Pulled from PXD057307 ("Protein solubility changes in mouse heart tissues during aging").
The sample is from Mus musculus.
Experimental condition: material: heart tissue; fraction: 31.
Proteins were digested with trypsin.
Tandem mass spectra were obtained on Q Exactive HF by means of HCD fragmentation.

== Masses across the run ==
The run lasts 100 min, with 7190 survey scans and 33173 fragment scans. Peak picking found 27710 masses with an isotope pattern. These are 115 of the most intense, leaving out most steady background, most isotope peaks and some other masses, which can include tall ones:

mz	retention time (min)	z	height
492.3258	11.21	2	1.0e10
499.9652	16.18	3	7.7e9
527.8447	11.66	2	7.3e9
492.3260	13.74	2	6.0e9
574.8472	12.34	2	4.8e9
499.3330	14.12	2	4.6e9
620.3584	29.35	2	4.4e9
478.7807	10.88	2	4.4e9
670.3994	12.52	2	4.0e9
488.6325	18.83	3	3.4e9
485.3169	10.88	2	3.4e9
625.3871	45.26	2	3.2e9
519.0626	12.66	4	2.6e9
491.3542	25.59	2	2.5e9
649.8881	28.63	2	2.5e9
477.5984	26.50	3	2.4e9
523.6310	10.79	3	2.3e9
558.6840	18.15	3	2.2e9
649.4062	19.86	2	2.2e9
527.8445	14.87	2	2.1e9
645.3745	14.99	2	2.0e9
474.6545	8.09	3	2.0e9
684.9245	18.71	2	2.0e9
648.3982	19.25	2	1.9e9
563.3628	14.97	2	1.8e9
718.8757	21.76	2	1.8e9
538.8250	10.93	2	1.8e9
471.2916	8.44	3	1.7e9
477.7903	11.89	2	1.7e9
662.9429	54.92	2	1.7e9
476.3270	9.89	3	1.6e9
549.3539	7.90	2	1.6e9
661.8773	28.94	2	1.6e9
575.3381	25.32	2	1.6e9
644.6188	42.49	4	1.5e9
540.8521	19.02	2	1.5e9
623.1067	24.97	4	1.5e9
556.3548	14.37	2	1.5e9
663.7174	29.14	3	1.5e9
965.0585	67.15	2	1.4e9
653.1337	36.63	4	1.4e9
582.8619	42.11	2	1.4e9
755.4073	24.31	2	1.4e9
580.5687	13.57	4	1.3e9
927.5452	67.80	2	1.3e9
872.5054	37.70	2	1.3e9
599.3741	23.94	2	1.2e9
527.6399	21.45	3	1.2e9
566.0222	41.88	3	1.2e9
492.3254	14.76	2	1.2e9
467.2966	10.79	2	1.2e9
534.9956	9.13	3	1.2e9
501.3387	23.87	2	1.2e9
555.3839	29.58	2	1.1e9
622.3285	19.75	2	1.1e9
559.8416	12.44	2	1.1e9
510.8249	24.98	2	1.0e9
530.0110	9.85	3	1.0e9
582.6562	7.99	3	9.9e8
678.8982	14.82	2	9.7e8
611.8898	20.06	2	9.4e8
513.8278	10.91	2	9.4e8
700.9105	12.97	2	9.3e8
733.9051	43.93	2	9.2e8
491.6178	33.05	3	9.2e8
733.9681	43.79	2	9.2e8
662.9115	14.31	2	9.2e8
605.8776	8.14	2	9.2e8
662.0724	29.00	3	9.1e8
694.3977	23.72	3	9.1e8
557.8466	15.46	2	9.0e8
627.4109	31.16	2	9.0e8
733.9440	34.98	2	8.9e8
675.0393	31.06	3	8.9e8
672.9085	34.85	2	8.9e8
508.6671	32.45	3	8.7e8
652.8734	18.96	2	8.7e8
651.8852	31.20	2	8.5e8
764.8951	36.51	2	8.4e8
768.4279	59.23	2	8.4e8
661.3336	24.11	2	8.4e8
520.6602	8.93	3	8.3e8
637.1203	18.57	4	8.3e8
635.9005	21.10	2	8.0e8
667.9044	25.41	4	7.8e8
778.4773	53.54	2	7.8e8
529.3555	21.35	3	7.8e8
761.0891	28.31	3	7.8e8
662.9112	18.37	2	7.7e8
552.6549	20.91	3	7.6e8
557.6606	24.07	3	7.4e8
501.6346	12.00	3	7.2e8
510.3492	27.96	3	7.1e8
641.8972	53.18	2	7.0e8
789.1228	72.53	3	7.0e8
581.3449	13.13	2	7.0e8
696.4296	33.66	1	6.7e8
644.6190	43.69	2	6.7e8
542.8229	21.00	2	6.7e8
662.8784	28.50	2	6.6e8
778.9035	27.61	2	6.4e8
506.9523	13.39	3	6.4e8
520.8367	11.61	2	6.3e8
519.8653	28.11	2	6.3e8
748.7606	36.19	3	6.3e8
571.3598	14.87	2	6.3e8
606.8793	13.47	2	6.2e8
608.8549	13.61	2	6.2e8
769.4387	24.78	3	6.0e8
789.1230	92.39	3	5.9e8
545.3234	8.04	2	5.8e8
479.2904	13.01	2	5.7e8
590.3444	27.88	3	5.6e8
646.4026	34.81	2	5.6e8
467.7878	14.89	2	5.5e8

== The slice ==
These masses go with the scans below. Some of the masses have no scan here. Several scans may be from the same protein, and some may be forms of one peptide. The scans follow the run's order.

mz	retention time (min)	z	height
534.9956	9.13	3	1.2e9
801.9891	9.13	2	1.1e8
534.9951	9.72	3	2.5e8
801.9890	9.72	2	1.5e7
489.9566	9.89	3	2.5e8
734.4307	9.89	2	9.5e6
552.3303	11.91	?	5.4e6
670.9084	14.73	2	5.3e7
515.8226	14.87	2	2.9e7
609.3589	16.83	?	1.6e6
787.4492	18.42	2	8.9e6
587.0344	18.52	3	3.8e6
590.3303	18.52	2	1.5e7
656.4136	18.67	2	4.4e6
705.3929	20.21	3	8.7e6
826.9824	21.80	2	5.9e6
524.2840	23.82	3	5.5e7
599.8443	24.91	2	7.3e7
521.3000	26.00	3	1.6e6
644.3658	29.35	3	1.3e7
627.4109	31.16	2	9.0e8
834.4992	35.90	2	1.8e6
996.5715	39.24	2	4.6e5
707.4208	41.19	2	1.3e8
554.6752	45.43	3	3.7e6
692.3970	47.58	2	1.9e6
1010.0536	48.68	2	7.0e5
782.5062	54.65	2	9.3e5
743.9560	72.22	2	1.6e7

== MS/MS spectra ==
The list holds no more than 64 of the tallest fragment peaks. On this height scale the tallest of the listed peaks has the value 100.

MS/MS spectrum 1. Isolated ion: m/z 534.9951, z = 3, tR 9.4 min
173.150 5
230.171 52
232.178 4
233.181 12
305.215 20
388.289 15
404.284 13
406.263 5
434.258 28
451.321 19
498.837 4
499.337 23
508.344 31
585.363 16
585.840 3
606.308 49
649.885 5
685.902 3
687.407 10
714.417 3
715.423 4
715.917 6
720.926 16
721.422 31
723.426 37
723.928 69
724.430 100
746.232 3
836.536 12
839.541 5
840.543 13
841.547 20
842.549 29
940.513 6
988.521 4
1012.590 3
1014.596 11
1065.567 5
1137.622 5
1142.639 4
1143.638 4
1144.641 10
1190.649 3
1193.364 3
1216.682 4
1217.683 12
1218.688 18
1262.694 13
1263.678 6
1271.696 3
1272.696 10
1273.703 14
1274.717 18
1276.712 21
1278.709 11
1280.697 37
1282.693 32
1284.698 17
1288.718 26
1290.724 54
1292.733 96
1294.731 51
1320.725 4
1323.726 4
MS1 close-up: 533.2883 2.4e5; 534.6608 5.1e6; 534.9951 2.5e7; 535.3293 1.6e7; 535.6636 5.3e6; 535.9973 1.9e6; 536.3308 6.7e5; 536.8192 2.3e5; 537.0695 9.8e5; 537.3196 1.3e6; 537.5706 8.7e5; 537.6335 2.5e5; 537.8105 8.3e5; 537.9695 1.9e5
What each peak is: 305.22 cleaved tag | 406.26 a1 | 434.26 b1 | 451.32 y1 | 499.34 y4(2+) | 508.34 y2 | 585.36 y6(2+) | 606.31 b3
Candidates, best first:
#1 (+304.21)-EGDGK(+304.21)GK(+304.21) (85%)

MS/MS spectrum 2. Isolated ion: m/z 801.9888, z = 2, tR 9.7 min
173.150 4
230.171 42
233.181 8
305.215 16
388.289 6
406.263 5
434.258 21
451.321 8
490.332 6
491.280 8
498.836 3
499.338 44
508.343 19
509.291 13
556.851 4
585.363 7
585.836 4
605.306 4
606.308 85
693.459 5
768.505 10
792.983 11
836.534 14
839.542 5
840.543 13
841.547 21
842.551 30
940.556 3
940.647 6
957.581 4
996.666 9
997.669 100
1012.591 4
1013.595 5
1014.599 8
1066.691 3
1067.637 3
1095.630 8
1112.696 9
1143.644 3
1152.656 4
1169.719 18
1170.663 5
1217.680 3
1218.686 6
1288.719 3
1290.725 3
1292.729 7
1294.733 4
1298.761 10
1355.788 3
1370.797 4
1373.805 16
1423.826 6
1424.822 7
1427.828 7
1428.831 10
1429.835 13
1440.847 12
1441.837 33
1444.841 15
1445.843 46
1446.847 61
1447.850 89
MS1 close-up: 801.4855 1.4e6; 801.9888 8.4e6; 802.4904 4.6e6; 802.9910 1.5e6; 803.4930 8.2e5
The same neutral mass as scan 1, in a different charge state and at about the same time. Recurring here: that scan's b1, b3, y1, y2, y4(2+) and y6(2+).
What each peak is: 305.22 cleaved tag | 406.26 a1 | 434.26 b1 | 451.32 y1 | 490.33 y2-18 | 491.28 b2 | 499.34 y4(2+) | 508.34 y2 | 556.85 y5(2+) | 585.36 y6(2+) | 606.31 b3 | 792.98 precursor-18(2+) | 940.65 y3 | 997.67 y4 | 1067.64 a5 | 1095.63 b5 | 1112.70 y5 | 1152.66 b6 | 1169.72 y6
Candidates, best first:
#1 (+304.21)-EGDGK(+304.21)GK(+304.21) (99%)

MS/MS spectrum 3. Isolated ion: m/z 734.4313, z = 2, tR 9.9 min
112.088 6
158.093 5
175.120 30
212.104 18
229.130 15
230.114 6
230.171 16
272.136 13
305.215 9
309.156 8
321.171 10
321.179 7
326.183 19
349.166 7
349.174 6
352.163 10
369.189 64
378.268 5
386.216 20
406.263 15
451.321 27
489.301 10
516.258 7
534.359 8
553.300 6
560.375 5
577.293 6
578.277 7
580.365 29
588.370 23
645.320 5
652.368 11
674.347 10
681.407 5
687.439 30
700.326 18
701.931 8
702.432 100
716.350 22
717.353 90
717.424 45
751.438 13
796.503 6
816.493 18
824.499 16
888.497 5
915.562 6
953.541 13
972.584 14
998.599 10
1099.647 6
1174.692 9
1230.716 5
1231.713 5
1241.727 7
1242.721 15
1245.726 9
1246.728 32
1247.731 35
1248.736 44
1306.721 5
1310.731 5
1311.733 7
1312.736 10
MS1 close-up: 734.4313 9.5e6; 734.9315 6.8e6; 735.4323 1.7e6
What each peak is: 305.22 cleaved tag | 378.27 a1 | 406.26 b1 | 451.32 y1 | 489.30 b2-64 | 553.30 b2 | 580.37 y2 | 588.37 b3-64 | 652.37 b3 | 687.44 b4-64 | 702.43 precursor-64(2+) | 717.42 y3 | 751.44 b4 | 816.49 y4 | 824.50 b5-64 | 888.50 b5 | 915.56 y5 | 953.54 b6-64 | 998.60 y6-64
Candidates, best first:
#1 (+304.21)-TM(+15.99)VVHEK(+304.21) (99%)

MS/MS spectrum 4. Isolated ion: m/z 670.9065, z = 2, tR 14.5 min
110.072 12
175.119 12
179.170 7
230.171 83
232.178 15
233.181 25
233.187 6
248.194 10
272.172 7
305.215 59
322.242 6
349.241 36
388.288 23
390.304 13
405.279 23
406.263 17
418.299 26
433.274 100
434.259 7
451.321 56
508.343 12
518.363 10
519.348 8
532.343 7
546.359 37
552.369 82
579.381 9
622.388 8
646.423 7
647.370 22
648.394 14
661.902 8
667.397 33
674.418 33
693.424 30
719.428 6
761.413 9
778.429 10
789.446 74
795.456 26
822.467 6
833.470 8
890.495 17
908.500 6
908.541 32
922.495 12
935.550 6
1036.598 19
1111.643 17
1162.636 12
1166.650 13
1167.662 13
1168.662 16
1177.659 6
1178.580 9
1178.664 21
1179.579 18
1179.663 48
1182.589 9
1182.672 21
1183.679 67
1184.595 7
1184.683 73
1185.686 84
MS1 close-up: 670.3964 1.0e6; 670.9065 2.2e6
What each peak is: 305.22 cleaved tag | 406.26 b1 | 451.32 y1 | 508.34 y2 | 519.35 b2 | 622.39 y3 | 648.39 b3 | 661.90 precursor-18(2+) | 693.42 y4 | 719.43 b4 | 822.47 y5 | 833.47 b5 | 890.50 b6 | 935.55 y6
Candidates, best first:
#1 (+304.21)-TIEANGK(+304.21) (90%)

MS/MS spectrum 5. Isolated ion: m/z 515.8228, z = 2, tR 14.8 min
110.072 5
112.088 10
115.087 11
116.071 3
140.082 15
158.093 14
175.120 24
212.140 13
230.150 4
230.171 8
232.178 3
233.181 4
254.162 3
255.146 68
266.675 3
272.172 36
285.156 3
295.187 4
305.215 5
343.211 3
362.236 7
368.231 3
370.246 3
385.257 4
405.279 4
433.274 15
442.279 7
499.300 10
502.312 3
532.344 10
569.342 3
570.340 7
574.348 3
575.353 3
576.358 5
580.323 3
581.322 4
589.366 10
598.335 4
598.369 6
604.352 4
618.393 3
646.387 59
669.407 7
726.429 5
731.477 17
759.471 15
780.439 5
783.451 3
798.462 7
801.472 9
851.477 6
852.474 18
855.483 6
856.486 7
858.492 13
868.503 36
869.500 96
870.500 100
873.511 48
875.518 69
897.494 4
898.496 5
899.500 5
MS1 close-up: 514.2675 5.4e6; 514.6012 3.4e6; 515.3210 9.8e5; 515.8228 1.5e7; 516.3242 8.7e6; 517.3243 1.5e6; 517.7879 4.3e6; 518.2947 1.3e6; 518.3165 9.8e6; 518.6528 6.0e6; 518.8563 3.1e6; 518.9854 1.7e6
What each peak is: 112.09 immonium R-17 | 158.09 y1-17 | 175.12 y1 | 254.16 y2-18 | 255.15 y2-17 | 272.17 y2 | 285.16 int AVGG | 305.22 cleaved tag | 362.24 b1 | 368.23 y3-17 | 385.26 y3 | 405.28 a2 | 433.27 b2 | 442.28 y4 | 499.30 y5 | 532.34 b3 | 589.37 b4 | 598.37 y6 | 618.39 a5 | 646.39 b5 | 669.41 y7 | 731.48 a6 | 759.47 b6
Candidates, best first:
#1 (+304.21)-GAVGGLPR (99%)

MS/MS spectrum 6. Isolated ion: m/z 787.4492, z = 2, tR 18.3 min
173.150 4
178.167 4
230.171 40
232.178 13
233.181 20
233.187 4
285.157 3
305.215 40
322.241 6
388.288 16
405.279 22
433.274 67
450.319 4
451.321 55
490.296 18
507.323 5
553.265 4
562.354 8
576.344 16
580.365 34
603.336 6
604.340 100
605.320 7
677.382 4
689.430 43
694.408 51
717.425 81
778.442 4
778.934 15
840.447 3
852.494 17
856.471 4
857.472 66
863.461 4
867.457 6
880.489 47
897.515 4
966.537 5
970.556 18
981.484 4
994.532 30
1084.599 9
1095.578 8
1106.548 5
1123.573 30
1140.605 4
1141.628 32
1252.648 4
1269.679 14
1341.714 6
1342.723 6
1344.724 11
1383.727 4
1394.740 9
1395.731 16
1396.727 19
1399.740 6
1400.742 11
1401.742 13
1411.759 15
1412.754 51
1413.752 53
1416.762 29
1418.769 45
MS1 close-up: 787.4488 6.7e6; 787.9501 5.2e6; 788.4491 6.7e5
What each peak is: 285.16 int GNI | 305.22 cleaved tag | 405.28 a1 | 433.27 b1 | 451.32 y1 | 490.30 b2 | 562.35 y2-18 | 576.34 a3 | 580.37 y2 | 604.34 b3 | 677.38 y3-17 | 689.43 a4 | 694.41 y3 | 717.43 b4 | 778.44 precursor-18(2+) | 778.93 precursor-17(2+) | 840.45 y4-17 | 852.49 a5 | 857.47 y4 | 863.46 b5-17 | 880.49 b5 | 966.54 a6 | 970.56 y5 | 994.53 b6 | 1084.60 y6 | 1095.58 a7 | 1106.55 b7-17 | 1123.57 b7 | 1141.63 y7
Candidates, best first:
#1 (+304.21)-QGNIYNEK(+304.21) (99%)

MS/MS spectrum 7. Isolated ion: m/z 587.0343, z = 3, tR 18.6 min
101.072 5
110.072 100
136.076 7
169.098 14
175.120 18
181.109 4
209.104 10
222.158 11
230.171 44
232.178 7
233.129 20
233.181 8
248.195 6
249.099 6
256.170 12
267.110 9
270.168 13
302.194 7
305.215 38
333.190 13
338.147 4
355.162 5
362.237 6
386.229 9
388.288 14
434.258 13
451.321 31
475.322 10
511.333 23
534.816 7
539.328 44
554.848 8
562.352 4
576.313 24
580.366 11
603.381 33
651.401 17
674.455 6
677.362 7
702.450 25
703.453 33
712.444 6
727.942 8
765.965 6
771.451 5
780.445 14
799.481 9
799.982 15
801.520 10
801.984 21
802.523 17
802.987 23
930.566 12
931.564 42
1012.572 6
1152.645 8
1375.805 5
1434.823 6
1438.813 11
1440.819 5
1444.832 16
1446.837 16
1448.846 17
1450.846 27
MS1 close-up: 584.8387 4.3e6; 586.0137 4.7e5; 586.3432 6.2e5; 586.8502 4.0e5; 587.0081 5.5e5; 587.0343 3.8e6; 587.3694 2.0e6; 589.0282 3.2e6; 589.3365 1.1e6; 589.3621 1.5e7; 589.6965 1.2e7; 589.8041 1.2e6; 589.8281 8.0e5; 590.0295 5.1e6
What each peak is: 305.22 cleaved tag | 434.26 b1 | 451.32 y1 | 554.85 b4(2+) | 562.35 y2-18 | 580.37 y2 | 651.40 y3 | 780.45 y4
Candidates, best first:
#1 (+304.21)-EK(+304.21)IEAEK(+304.21) (85%)
#2 (+304.21)-EK(+304.21)LEAEK(+304.21) (5%)
Mass alone cannot separate the I and L versions.

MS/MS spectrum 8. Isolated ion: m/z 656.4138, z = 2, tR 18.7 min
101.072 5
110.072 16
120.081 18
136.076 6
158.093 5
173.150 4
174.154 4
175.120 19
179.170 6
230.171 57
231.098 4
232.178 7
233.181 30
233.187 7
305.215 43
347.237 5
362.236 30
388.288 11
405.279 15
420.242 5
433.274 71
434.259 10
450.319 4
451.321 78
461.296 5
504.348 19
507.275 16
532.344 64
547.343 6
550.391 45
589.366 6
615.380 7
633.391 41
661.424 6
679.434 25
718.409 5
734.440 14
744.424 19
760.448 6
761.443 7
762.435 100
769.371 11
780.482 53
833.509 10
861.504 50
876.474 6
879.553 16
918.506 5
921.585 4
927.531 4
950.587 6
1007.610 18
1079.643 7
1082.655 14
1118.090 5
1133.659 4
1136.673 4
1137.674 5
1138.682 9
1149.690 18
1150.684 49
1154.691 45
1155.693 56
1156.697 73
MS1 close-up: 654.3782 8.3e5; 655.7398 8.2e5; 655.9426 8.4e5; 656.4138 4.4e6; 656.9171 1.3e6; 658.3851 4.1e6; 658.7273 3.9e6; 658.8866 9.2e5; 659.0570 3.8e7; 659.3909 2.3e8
What each peak is: 231.10 int TE | 305.22 cleaved tag | 362.24 b1 | 405.28 a2 | 433.27 b2 | 451.32 y1 | 504.35 a3 | 532.34 b3 | 550.39 y2 | 615.38 b4-18 | 633.39 b4 | 661.42 y3-18 | 679.43 y3 | 734.44 a5 | 744.42 b5-18 | 762.44 b5 | 780.48 y4 | 833.51 a6 | 861.50 b6 | 879.55 y5 | 950.59 y6
Candidates, best first:
#1 (+304.21)-GAVTEVK(+304.21) (99%)

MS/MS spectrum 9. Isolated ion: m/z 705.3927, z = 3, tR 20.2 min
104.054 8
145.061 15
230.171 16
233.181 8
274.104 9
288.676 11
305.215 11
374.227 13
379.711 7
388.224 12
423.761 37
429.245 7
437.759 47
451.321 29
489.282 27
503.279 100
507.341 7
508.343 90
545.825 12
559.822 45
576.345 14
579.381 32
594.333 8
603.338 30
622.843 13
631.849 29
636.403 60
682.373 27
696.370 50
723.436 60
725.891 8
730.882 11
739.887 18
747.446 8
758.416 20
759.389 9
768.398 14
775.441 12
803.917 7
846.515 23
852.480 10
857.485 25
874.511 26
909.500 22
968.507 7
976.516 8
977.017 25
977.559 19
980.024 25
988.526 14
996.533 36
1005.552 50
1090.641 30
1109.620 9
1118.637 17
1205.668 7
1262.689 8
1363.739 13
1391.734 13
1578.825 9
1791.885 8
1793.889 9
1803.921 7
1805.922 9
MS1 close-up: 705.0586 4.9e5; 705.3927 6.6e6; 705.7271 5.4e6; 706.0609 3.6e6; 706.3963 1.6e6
What each peak is: 104.05 immonium M | 145.06 int SG | 274.10 int SGE | 288.68 b2(2+) | 305.22 cleaved tag | 379.71 b4-17(2+) | 388.22 b4(2+) | 429.25 b5-17(2+) | 437.76 b5(2+) | 451.32 y1 | 503.28 b6(2+) | 508.34 y2 | 559.82 b7(2+) | 576.35 b2 | 579.38 y3 | 594.33 b8-18(2+) | 603.34 b8(2+) | 622.84 b9-18(2+) | 631.85 b9(2+) | 636.40 y4 | 696.37 b10(2+) | 723.44 y5 | 730.88 b11-18(2+) | 739.89 b11(2+) | 747.45 a4 | 758.42 b4-17 | 759.39 b12-18(2+) | 768.40 b12(2+) | 775.44 b4 | 803.92 b13(2+) | 846.52 a5 | 852.48 y6 | 857.49 b5-17 | 874.51 b5 | 909.50 y7 | 977.56 a6 | 988.53 b6-17 | 996.53 y8 | 1005.55 b6 | 1090.64 a7 | 1109.62 y9 | 1118.64 b7 | 1205.67 b8 | 1262.69 b9 | 1363.74 a10 | 1391.73 b10
Candidates, best first:
#1 (+304.21)-RDQAVMISGESGAGK(+304.21) (99%)

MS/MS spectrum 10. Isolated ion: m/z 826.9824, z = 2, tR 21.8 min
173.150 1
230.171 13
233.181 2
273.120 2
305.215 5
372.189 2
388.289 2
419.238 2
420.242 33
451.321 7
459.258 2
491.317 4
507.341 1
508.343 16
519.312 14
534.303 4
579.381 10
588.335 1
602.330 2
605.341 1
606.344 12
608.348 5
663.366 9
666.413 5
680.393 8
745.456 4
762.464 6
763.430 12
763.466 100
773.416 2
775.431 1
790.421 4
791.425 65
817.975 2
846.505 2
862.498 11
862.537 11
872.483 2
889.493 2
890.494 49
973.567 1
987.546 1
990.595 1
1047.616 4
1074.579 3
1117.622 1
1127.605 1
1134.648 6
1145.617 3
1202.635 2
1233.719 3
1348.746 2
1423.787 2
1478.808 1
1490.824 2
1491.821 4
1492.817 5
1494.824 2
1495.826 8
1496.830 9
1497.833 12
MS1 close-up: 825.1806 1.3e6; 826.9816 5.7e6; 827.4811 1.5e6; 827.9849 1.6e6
What each peak is: 273.12 int SGQ | 305.22 cleaved tag | 372.19 int VSGQ | 420.24 b1 | 451.32 y1 | 491.32 a2 | 508.34 y2 | 519.31 b2 | 579.38 y3 | 588.34 b3-18 | 606.34 b3 | 663.37 b4 | 666.41 y4 | 745.46 y5-18 | 763.43 a5 | 763.47 y5 | 773.42 b5-18 | 791.43 b5 | 817.98 precursor-18(2+) | 862.50 a6 | 862.54 y6 | 872.48 b6-18 | 890.49 b6 | 973.57 y7-17 | 987.55 b7 | 990.60 y7 | 1047.62 y8 | 1074.58 b8 | 1117.62 y9-17 | 1127.61 b9-18 | 1134.65 y9 | 1145.62 b9 | 1202.64 b10 | 1233.72 y10
Candidates, best first:
#1 (+304.21)-DVSGQVPSAGK(+304.21) (99%)

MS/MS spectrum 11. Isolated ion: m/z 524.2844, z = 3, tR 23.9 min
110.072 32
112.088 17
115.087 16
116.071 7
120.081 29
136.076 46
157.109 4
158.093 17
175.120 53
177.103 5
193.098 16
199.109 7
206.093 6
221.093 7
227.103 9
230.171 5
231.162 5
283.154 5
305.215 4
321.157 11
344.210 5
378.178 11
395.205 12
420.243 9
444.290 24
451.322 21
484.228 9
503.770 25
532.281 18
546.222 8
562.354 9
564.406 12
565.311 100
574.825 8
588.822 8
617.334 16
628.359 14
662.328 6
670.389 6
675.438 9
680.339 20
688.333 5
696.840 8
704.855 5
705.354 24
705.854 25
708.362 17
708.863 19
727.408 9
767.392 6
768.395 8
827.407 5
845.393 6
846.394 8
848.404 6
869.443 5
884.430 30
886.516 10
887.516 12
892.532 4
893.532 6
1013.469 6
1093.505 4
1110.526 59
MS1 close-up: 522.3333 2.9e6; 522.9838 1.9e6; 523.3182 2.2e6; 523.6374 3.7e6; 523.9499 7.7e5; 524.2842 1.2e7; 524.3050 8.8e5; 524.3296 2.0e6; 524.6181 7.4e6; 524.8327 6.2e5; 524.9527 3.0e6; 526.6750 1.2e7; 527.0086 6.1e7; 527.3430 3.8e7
What each peak is: 112.09 immonium R-17 | 120.08 immonium F | 136.08 immonium Y | 157.11 y1-18 | 158.09 y1-17 | 175.12 y1 | 193.10 int GY-28 | 199.11 int PE-28 | 221.09 int GY | 227.10 int PE | 231.16 b1(2+) | 305.22 cleaved tag | 321.16 y2-17 | 344.21 b3(2+) | 378.18 y3-17 | 395.21 y3 | 503.77 b6(2+) | 532.28 b7(2+) | 546.22 int PEGFD | 565.31 y5 | 588.82 b8(2+) | 617.33 b9(2+) | 662.33 y6-18 | 670.39 b3-17 | 680.34 y6 | 727.41 b4-17 | 827.41 y7 | 884.43 y8 | 1013.47 y9 | 1093.51 y10-17 | 1110.53 y10
Candidates, best first:
#1 (+304.21)-RPEGFDGLGYR (99%)

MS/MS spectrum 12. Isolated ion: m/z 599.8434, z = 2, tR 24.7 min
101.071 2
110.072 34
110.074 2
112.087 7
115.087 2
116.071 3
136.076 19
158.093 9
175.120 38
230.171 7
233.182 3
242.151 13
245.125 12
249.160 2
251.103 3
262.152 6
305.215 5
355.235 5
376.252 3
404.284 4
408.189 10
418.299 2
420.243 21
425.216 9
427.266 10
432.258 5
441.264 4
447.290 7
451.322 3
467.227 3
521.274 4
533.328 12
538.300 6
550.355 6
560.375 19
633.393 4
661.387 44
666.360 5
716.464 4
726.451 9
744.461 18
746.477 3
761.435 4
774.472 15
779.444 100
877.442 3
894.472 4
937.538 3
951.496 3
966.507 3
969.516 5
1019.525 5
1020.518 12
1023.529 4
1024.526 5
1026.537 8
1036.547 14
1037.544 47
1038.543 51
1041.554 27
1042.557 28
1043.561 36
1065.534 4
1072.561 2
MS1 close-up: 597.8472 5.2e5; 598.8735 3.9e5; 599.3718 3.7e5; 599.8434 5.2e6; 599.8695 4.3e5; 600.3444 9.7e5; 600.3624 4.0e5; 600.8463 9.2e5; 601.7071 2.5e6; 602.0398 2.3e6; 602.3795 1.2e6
What each peak is: 101.07 immonium Q | 112.09 immonium R-17 | 136.08 immonium Y | 158.09 y1-17 | 175.12 y1 | 242.15 int LQ | 245.13 y2-17 | 251.10 int YS | 262.15 y2 | 305.22 cleaved tag | 355.24 int LQI | 408.19 y3-17 | 420.24 b1 | 425.22 y3 | 521.27 y4-17 | 533.33 b2 | 538.30 y4 | 633.39 a3 | 661.39 b3 | 666.36 y5 | 746.48 a4 | 761.44 y6-18 | 774.47 b4 | 779.44 y6 | 937.54 b5
Candidates, best first:
#1 (+304.21)-DLQIYSR (99%)

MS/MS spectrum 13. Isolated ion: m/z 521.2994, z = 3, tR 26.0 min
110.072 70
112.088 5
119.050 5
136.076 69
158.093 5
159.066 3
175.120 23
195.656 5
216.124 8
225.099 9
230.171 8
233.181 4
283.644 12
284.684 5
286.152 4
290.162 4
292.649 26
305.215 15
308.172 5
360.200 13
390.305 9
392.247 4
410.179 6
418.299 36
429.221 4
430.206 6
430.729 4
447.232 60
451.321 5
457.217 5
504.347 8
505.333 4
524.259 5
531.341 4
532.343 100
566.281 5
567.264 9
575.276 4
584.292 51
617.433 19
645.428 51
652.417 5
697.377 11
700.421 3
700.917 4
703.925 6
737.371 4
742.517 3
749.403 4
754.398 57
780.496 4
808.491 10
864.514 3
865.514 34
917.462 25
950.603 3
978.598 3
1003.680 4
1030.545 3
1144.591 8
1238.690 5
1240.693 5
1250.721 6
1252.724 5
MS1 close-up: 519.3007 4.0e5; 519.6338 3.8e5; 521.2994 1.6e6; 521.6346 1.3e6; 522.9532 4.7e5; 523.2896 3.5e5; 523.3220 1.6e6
What each peak is: 110.07 immonium H | 112.09 immonium R-17 | 136.08 immonium Y | 158.09 y1-17 | 175.12 y1 | 225.10 int HS | 283.64 y5-18(2+) | 286.15 y2-17 | 292.65 y5(2+) | 305.22 cleaved tag | 308.17 int GIH | 360.20 y3 | 390.31 a1 | 410.18 int HSGQ | 418.30 b1 | 429.22 y4-18 | 430.21 y4-17 | 447.23 y4 | 504.35 a2 | 532.34 b2 | 566.28 y5-18 | 567.26 y5-17 | 584.29 y5 | 617.43 a3 | 645.43 b3 | 697.38 y6 | 737.37 y7-17 | 754.40 y7 | 780.50 a4 | 808.49 b4 | 865.51 b5 | 917.46 y8 | 950.60 a6 | 978.60 b6 | 1030.55 y9 | 1144.59 y10
Candidates, best first:
#1 (+304.21)-LNLYGIHSGQR (99%)

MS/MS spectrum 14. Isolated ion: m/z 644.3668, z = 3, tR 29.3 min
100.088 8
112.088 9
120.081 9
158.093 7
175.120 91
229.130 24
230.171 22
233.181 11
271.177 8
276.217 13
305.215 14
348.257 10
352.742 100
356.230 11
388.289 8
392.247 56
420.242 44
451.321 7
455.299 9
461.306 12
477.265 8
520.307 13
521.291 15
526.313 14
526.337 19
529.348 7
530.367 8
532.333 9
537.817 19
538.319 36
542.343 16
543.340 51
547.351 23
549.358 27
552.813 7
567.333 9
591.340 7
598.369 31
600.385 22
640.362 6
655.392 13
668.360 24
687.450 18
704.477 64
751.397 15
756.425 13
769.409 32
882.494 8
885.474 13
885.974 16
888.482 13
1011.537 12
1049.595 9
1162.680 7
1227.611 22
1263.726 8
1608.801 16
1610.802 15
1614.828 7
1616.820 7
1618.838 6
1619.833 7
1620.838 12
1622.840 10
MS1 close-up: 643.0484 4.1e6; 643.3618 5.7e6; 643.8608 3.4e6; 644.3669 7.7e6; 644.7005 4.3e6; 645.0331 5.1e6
What each peak is: 112.09 immonium R-17 | 120.08 immonium F | 158.09 y1-17 | 175.12 y1 | 305.22 cleaved tag | 352.74 y3(2+) | 392.25 a1 | 420.24 b1 | 521.29 b2 | 530.37 int PK(+304.21) | 640.36 a3 | 668.36 b3 | 687.45 y3-17 | 704.48 y3 | 751.40 b4-18 | 756.43 y10(2+) | 769.41 b4 | 882.49 b5 | 1011.54 b6 | 1049.60 y6 | 1162.68 y7 | 1227.61 b8 | 1263.73 y8
Candidates, best first:
#1 (+304.21)-DTFTIETDPK(+304.21)R (99%)

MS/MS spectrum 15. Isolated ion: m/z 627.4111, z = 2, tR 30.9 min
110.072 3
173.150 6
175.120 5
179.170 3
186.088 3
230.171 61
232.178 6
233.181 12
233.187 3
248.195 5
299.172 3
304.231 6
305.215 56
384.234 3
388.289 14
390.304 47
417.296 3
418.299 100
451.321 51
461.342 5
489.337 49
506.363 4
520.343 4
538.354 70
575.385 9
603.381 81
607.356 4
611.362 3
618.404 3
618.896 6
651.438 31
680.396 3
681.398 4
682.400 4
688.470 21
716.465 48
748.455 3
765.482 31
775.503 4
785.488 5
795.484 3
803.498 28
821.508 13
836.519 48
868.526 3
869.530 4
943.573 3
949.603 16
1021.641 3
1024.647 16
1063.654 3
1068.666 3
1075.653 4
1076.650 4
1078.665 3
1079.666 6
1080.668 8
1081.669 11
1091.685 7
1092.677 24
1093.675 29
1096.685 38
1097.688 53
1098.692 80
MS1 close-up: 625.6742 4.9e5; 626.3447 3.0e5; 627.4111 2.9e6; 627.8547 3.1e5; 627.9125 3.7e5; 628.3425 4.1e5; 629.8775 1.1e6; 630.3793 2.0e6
What each peak is: 186.09 int AGG | 299.17 int AGGI | 305.22 cleaved tag | 390.30 a1 | 418.30 b1 | 451.32 y1 | 461.34 a2 | 489.34 b2 | 520.34 y2-18 | 538.35 y2 | 575.39 a4 | 603.38 b4 | 618.40 precursor-18(2+) | 618.90 precursor-17(2+) | 651.44 y3 | 688.47 a5 | 716.47 b5 | 748.46 y5-17 | 765.48 y5 | 775.50 a6 | 785.49 b6-18 | 803.50 b6 | 836.52 y6
Candidates, best first:
#1 (+304.21)-LAGGISK(+304.21) (70%)

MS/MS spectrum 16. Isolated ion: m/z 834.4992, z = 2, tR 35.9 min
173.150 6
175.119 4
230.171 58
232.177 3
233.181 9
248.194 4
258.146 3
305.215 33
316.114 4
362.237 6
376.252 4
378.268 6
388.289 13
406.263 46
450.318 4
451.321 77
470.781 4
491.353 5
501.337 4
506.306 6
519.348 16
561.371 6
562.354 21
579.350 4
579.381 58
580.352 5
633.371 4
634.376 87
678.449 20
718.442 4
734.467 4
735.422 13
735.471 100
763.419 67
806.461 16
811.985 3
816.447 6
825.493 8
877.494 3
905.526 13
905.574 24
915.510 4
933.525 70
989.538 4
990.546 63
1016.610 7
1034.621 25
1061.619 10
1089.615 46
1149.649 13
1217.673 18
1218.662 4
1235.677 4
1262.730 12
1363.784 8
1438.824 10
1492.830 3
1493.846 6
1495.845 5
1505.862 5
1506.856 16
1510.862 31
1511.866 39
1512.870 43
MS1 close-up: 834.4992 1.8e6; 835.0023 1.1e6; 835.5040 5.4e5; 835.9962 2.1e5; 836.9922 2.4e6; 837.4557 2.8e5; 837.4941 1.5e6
What each peak is: 305.22 cleaved tag | 316.11 int DEA | 378.27 a1 | 406.26 b1 | 451.32 y1 | 491.35 a2 | 501.34 b2-18 | 519.35 b2 | 561.37 y2-18 | 562.35 y2-17 | 579.38 y2 | 634.38 b3 | 678.45 y3 | 718.44 y4-17 | 735.42 a4 | 735.47 y4 | 763.42 b4 | 816.45 b5-18 | 825.49 precursor-18(2+) | 905.53 a6 | 905.57 y6 | 915.51 b6-18 | 933.53 b6 | 990.55 b7 | 1016.61 y7-18 | 1034.62 y7 | 1061.62 a8 | 1089.62 b8 | 1149.65 y8 | 1217.67 b9 | 1262.73 y9
Candidates, best first:
#1 (+304.21)-TLDEAVGVQK(+304.21) (99%)

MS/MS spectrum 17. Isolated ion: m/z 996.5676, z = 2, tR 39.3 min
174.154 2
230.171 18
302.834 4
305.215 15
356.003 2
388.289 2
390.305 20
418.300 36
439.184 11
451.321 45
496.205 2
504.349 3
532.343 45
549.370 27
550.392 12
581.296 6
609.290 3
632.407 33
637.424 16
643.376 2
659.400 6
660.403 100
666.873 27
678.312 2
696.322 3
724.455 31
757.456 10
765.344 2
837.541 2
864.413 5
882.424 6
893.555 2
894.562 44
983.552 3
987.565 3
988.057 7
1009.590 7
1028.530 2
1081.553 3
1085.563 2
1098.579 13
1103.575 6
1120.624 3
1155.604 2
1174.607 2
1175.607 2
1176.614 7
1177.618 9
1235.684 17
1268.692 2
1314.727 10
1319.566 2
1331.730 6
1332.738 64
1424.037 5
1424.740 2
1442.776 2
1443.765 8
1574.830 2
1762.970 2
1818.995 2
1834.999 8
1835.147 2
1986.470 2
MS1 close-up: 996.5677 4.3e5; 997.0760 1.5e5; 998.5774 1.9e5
What each peak is: 305.22 cleaved tag | 390.31 a1 | 418.30 b1 | 439.18 int PPED | 451.32 y1 | 496.21 int PPEDG | 504.35 a2 | 532.34 b2 | 550.39 y2 | 609.29 int PPEDGI | 632.41 a3 | 637.42 y3 | 643.38 b3-17 | 660.40 b3 | 666.87 y10(2+) | 724.46 y4 | 757.46 b4 | 837.54 y5 | 894.56 y6 | 983.55 b6 | 987.57 precursor-18(2+) | 988.06 precursor-17(2+) | 1009.59 y7 | 1081.55 b7-17 | 1098.58 b7 | 1120.62 y8-18 | 1155.60 b8 | 1235.68 y9 | 1268.69 b9 | 1314.73 y10-18 | 1332.74 y10 | 1424.74 b11-18 | 1442.78 y11-18 | 1443.77 y11-17 | 1574.83 y12
Candidates, best first:
#1 (+304.21)-LNQPPEDGISSVK(+304.21) (99%)

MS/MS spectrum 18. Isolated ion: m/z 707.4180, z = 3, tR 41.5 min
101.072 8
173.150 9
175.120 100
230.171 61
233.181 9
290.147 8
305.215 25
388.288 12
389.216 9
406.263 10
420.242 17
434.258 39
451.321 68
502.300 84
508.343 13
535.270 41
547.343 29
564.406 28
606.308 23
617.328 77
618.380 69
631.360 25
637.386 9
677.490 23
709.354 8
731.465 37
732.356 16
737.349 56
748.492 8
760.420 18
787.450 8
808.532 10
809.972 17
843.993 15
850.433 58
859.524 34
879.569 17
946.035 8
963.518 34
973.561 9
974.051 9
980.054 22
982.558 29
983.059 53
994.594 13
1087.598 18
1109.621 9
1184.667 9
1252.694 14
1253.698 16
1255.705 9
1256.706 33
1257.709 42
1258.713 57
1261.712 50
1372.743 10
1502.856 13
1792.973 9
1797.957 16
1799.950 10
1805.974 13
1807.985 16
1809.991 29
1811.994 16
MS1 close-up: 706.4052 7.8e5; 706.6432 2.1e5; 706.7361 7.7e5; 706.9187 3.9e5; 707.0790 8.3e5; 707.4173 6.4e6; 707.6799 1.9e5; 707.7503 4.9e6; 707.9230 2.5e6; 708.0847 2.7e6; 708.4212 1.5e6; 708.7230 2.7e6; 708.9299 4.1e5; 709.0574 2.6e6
What each peak is: 101.07 immonium Q | 175.12 y1 | 290.15 y2 | 305.22 cleaved tag | 389.22 y3 | 406.26 a1 | 434.26 b1 | 502.30 y4 | 547.34 b2 | 617.33 y5 | 618.38 b3 | 631.36 y8(2+) | 731.47 b4 | 732.36 y6 | 760.42 int PK(+304.21)DD | 787.45 y11(2+) | 809.97 b9(2+) | 843.99 y12(2+) | 859.52 b5 | 973.56 b12(2+) | 1261.71 y8 | 1372.74 y9-17 | 1502.86 y10
Candidates, best first:
#1 (+304.21)-ELALQPK(+304.21)DDIVDR (99%)
Probable co-eluting peptide: (+304.21)-DDAMLLK(+304.21), 2+, precursor 707.42. Ions: 451.32 y1 | 535.27 b2 | 564.41 y2 | 606.31 b3 | 677.49 y3 | 737.35 b4 | 808.53 y4 | 850.43 b5 | 879.57 y5 | 963.52 b6 | 994.59 y6

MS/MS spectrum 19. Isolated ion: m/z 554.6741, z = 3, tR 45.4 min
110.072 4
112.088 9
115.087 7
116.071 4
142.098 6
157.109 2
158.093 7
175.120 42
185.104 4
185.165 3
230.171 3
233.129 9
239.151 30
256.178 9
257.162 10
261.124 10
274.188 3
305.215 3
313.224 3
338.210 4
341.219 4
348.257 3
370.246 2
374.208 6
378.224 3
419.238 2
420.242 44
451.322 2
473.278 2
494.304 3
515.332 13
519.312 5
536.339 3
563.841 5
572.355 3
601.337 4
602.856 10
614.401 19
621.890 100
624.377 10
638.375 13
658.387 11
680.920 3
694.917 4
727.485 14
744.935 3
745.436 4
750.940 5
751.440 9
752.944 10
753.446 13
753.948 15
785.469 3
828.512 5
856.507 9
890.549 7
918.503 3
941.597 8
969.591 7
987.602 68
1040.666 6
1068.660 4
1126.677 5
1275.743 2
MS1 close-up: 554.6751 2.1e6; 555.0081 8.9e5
What each peak is: 112.09 immonium R-17 | 157.11 y1-18 | 158.09 y1-17 | 175.12 y1 | 233.13 int PY-28 | 256.18 y2-18 | 257.16 y2-17 | 261.12 int PY | 274.19 y2 | 305.22 cleaved tag | 338.21 b3(2+) | 341.22 int IVGA | 370.25 y3-17 | 374.21 int PYI | 378.22 b4-17(2+) | 420.24 b1 | 473.28 int PYIV | 494.30 y9(2+) | 515.33 y5 | 519.31 b2 | 563.84 y10-17(2+) | 572.36 y10(2+) | 601.34 int PYIVGA | 602.86 b8(2+) | 614.40 y6 | 621.89 y11(2+) | 638.38 b9(2+) | 658.39 b3-17 | 694.92 b10(2+) | 727.49 y7 | 890.55 y8 | 918.50 b5-17 | 987.60 y9 | 1126.68 y10-17 | 1275.74 b9
Candidates, best first:
#1 (+304.21)-DVRPYIVGAIVR (99%)

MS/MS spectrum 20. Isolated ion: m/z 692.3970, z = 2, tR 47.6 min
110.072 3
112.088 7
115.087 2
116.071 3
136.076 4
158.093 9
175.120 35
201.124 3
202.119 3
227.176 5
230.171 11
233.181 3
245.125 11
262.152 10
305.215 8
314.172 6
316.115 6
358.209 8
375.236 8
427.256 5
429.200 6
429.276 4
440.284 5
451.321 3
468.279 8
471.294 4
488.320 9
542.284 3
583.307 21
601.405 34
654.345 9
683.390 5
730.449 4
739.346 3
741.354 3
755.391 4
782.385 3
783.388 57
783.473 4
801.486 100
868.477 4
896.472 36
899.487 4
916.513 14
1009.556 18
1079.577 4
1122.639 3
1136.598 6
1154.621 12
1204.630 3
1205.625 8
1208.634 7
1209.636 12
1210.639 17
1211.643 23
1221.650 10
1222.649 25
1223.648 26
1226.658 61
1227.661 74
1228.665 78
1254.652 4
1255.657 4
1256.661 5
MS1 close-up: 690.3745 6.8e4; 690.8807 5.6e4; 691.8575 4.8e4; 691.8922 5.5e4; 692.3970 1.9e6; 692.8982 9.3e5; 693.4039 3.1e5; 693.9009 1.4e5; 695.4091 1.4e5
What each peak is: 112.09 immonium R-17 | 136.08 immonium Y | 158.09 y1-17 | 175.12 y1 | 201.12 int LS | 227.18 int IL | 245.13 y2-17 | 262.15 y2 | 305.22 cleaved tag | 314.17 int AEI | 316.12 int DAE | 358.21 y3-17 | 375.24 y3 | 427.26 int AEIL | 429.20 int DAEI | 440.28 a1 | 468.28 b1 | 471.29 y4-17 | 488.32 y4 | 583.31 b2 | 601.41 y5 | 654.35 b3 | 683.39 precursor-18(2+) | 730.45 y6 | 755.39 a4 | 783.39 b4 | 783.47 y7-18 | 801.49 y7 | 868.48 a5 | 896.47 b5 | 899.49 y8-17 | 916.51 y8 | 1009.56 b6 | 1122.64 b7
Candidates, best first:
#1 (+304.21)-YDAEILLSR (99%)

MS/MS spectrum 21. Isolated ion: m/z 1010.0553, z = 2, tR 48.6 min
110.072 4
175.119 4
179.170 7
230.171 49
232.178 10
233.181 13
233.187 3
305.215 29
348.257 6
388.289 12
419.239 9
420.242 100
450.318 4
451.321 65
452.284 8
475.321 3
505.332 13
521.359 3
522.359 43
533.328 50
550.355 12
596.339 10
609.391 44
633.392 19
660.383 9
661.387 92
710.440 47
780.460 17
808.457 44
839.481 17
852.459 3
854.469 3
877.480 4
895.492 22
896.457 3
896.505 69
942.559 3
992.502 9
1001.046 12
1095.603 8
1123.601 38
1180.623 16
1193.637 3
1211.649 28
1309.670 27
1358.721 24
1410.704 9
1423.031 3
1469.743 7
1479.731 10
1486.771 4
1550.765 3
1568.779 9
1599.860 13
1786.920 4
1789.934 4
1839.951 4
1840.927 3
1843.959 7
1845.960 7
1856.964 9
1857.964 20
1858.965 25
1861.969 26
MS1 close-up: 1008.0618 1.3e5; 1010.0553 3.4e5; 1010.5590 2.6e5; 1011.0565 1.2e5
What each peak is: 305.22 cleaved tag | 420.24 b1 | 451.32 y1 | 505.33 a2 | 522.36 y2 | 533.33 b2 | 609.39 y3 | 633.39 a3 | 661.39 b3 | 710.44 y4 | 780.46 a4 | 808.46 b4 | 839.48 y5 | 877.48 b5-18 | 895.49 b5 | 896.51 y6 | 992.50 b6-18 | 1001.05 precursor-18(2+) | 1095.60 a7 | 1123.60 b7 | 1180.62 b8 | 1193.64 y9-18 | 1211.65 y9 | 1309.67 b9 | 1358.72 y10 | 1410.70 b10 | 1469.74 y11-17 | 1479.73 b11-18 | 1486.77 y11 | 1550.77 b12-18 | 1568.78 b12 | 1599.86 y12
Candidates, best first:
#1 (+304.21)-DLQFSDIGETSAK(+304.21) (99%)

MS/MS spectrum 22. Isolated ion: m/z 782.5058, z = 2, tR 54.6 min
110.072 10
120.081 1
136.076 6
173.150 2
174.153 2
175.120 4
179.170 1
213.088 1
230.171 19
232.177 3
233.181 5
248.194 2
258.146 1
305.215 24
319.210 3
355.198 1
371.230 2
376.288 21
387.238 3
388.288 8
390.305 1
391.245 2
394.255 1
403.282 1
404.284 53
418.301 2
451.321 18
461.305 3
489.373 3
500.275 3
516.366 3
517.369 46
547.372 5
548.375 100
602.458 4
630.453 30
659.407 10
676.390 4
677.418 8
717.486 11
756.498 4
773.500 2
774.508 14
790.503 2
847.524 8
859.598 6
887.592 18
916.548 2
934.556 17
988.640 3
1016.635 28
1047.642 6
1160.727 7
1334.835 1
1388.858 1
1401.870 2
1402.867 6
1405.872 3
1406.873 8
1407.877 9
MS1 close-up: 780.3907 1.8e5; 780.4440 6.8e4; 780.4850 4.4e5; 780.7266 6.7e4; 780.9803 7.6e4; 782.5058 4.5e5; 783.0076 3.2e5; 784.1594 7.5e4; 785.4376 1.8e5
What each peak is: 258.15 int ISG | 305.22 cleaved tag | 371.23 int LISG | 376.29 a1 | 387.24 y4-17(2+) | 404.28 b1 | 451.32 y1 | 489.37 a2 | 517.37 b2 | 548.38 y2 | 602.46 a3 | 630.45 b3 | 659.41 y3-18 | 677.42 y3 | 717.49 b4 | 756.50 b5-18 | 773.50 precursor-18(2+) | 774.51 b5 | 790.50 y4 | 847.52 y5 | 859.60 a6 | 887.59 b6 | 916.55 y6-18 | 934.56 y6 | 988.64 a7 | 1016.64 b7 | 1047.64 y7 | 1160.73 y8
Candidates, best first:
#1 (+304.21)-VLISGLEPK(+304.21) (99%)

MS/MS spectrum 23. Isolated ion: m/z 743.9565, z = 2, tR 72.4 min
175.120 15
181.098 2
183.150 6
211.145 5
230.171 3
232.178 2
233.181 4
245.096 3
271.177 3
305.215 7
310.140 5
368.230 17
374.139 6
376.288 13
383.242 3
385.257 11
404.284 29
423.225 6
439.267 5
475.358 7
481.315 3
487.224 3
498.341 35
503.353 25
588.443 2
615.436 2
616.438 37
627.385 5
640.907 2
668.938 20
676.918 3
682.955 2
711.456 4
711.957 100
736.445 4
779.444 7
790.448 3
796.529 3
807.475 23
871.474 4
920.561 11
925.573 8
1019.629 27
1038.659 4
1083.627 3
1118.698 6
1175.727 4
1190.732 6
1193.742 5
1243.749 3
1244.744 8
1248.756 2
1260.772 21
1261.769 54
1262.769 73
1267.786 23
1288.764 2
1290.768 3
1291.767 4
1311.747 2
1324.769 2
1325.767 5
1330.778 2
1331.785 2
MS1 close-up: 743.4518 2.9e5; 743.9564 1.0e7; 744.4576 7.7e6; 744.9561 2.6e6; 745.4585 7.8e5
What each peak is: 175.12 y1 | 271.18 y2-17 | 305.22 cleaved tag | 368.23 y3-17 | 374.14 int PM(+15.99)E | 376.29 a1 | 385.26 y3 | 404.28 b1 | 475.36 a2 | 481.32 y4-17 | 487.22 int LPM(+15.99)E | 498.34 y4 | 503.35 b2 | 588.44 a3 | 616.44 b3 | 627.39 y5 | 711.96 precursor-64(2+) | 796.53 b5-64 | 807.48 y7-64 | 871.47 y7 | 920.56 y8-64 | 925.57 b6-64 | 1019.63 y9-64 | 1038.66 b7-64 | 1083.63 y9
Candidates, best first:
#1 (+304.21)-VVLPM(+15.99)ELPIR (99%)

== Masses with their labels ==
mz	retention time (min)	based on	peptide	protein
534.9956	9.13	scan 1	(+304.21)-EGDGK(+304.21)GK(+304.21)	Oxct1
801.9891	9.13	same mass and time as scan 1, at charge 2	(+304.21)-EGDGK(+304.21)GK(+304.21)	Oxct1
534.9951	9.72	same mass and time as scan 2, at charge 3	(+304.21)-EGDGK(+304.21)GK(+304.21)	Oxct1
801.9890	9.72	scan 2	(+304.21)-EGDGK(+304.21)GK(+304.21)	Oxct1
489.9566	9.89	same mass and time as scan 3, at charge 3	(+304.21)-TM(+15.99)VVHEK(+304.21)	Sod1
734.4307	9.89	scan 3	(+304.21)-TM(+15.99)VVHEK(+304.21)	Sod1
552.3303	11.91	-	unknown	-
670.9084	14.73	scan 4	(+304.21)-TIEANGK(+304.21)	Dpysl3
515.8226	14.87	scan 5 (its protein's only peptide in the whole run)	(+304.21)-GAVGGLPR	Slc25a35 (rests on one peptide)
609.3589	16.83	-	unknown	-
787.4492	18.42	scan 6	(+304.21)-QGNIYNEK(+304.21)	Cdh5
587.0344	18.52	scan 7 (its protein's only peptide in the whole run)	(+304.21)-EK(+304.21)IEAEK(+304.21)	Rad23a (rests on one peptide)
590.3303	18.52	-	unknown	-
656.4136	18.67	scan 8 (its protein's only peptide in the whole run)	(+304.21)-GAVTEVK(+304.21)	Ctsf (or a close relative) (rests on one peptide)
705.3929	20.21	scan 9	(+304.21)-RDQAVMISGESGAGK(+304.21)	Myo1c
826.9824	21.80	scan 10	(+304.21)-DVSGQVPSAGK(+304.21)	Clcc1
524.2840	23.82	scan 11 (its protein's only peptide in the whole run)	(+304.21)-RPEGFDGLGYR	Slc25a46 (rests on one peptide)
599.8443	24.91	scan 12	(+304.21)-DLQIYSR	Myo1c
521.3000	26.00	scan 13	(+304.21)-LNLYGIHSGQR	Tnxb
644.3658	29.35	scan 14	(+304.21)-DTFTIETDPK(+304.21)R	Cdh5
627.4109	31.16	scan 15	(+304.21)-LAGGISK(+304.21) (uncertain)	-
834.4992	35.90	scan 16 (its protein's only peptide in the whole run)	(+304.21)-TLDEAVGVQK(+304.21)	Bltp2 (rests on one peptide)
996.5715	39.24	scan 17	(+304.21)-LNQPPEDGISSVK(+304.21)	Bub3
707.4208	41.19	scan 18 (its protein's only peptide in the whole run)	(+304.21)-ELALQPK(+304.21)DDIVDR	Gars1 (rests on one peptide)
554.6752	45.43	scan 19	(+304.21)-DVRPYIVGAIVR	Lrrc47
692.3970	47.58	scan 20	(+304.21)-YDAEILLSR	Clcc1
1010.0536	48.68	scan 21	(+304.21)-DLQFSDIGETSAK(+304.21)	Tnxb
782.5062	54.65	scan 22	(+304.21)-VLISGLEPK(+304.21)	Tnxb
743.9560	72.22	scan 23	(+304.21)-VVLPM(+15.99)ELPIR	Mtco2

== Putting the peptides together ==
- Scans 6 and 14: 2 peptides of Cadherin-5 (Cdh5, P55284). These scans cover residues 302-312 and 423-430 of its 784 residues.
- Scans 9 and 12: 2 peptides of Unconventional myosin-Ic (Myo1c, Q9WTI7). These scans cover residues 92-98 and 132-146 of its 1063 residues.
- Scans 10 and 20: 2 peptides of Chloride channel CLIC-like protein 1 (Clcc1, Q99LI2). These scans cover residues 123-131 and 486-496 of its 539 residues.
- Scans 13, 21 and 22: 3 peptides of Tenascin XB (Tnxb, A0A5F8MPH8). These scans cover residues 2375-2385, 3721-3729 and 3873-3885 of its 4356 residues.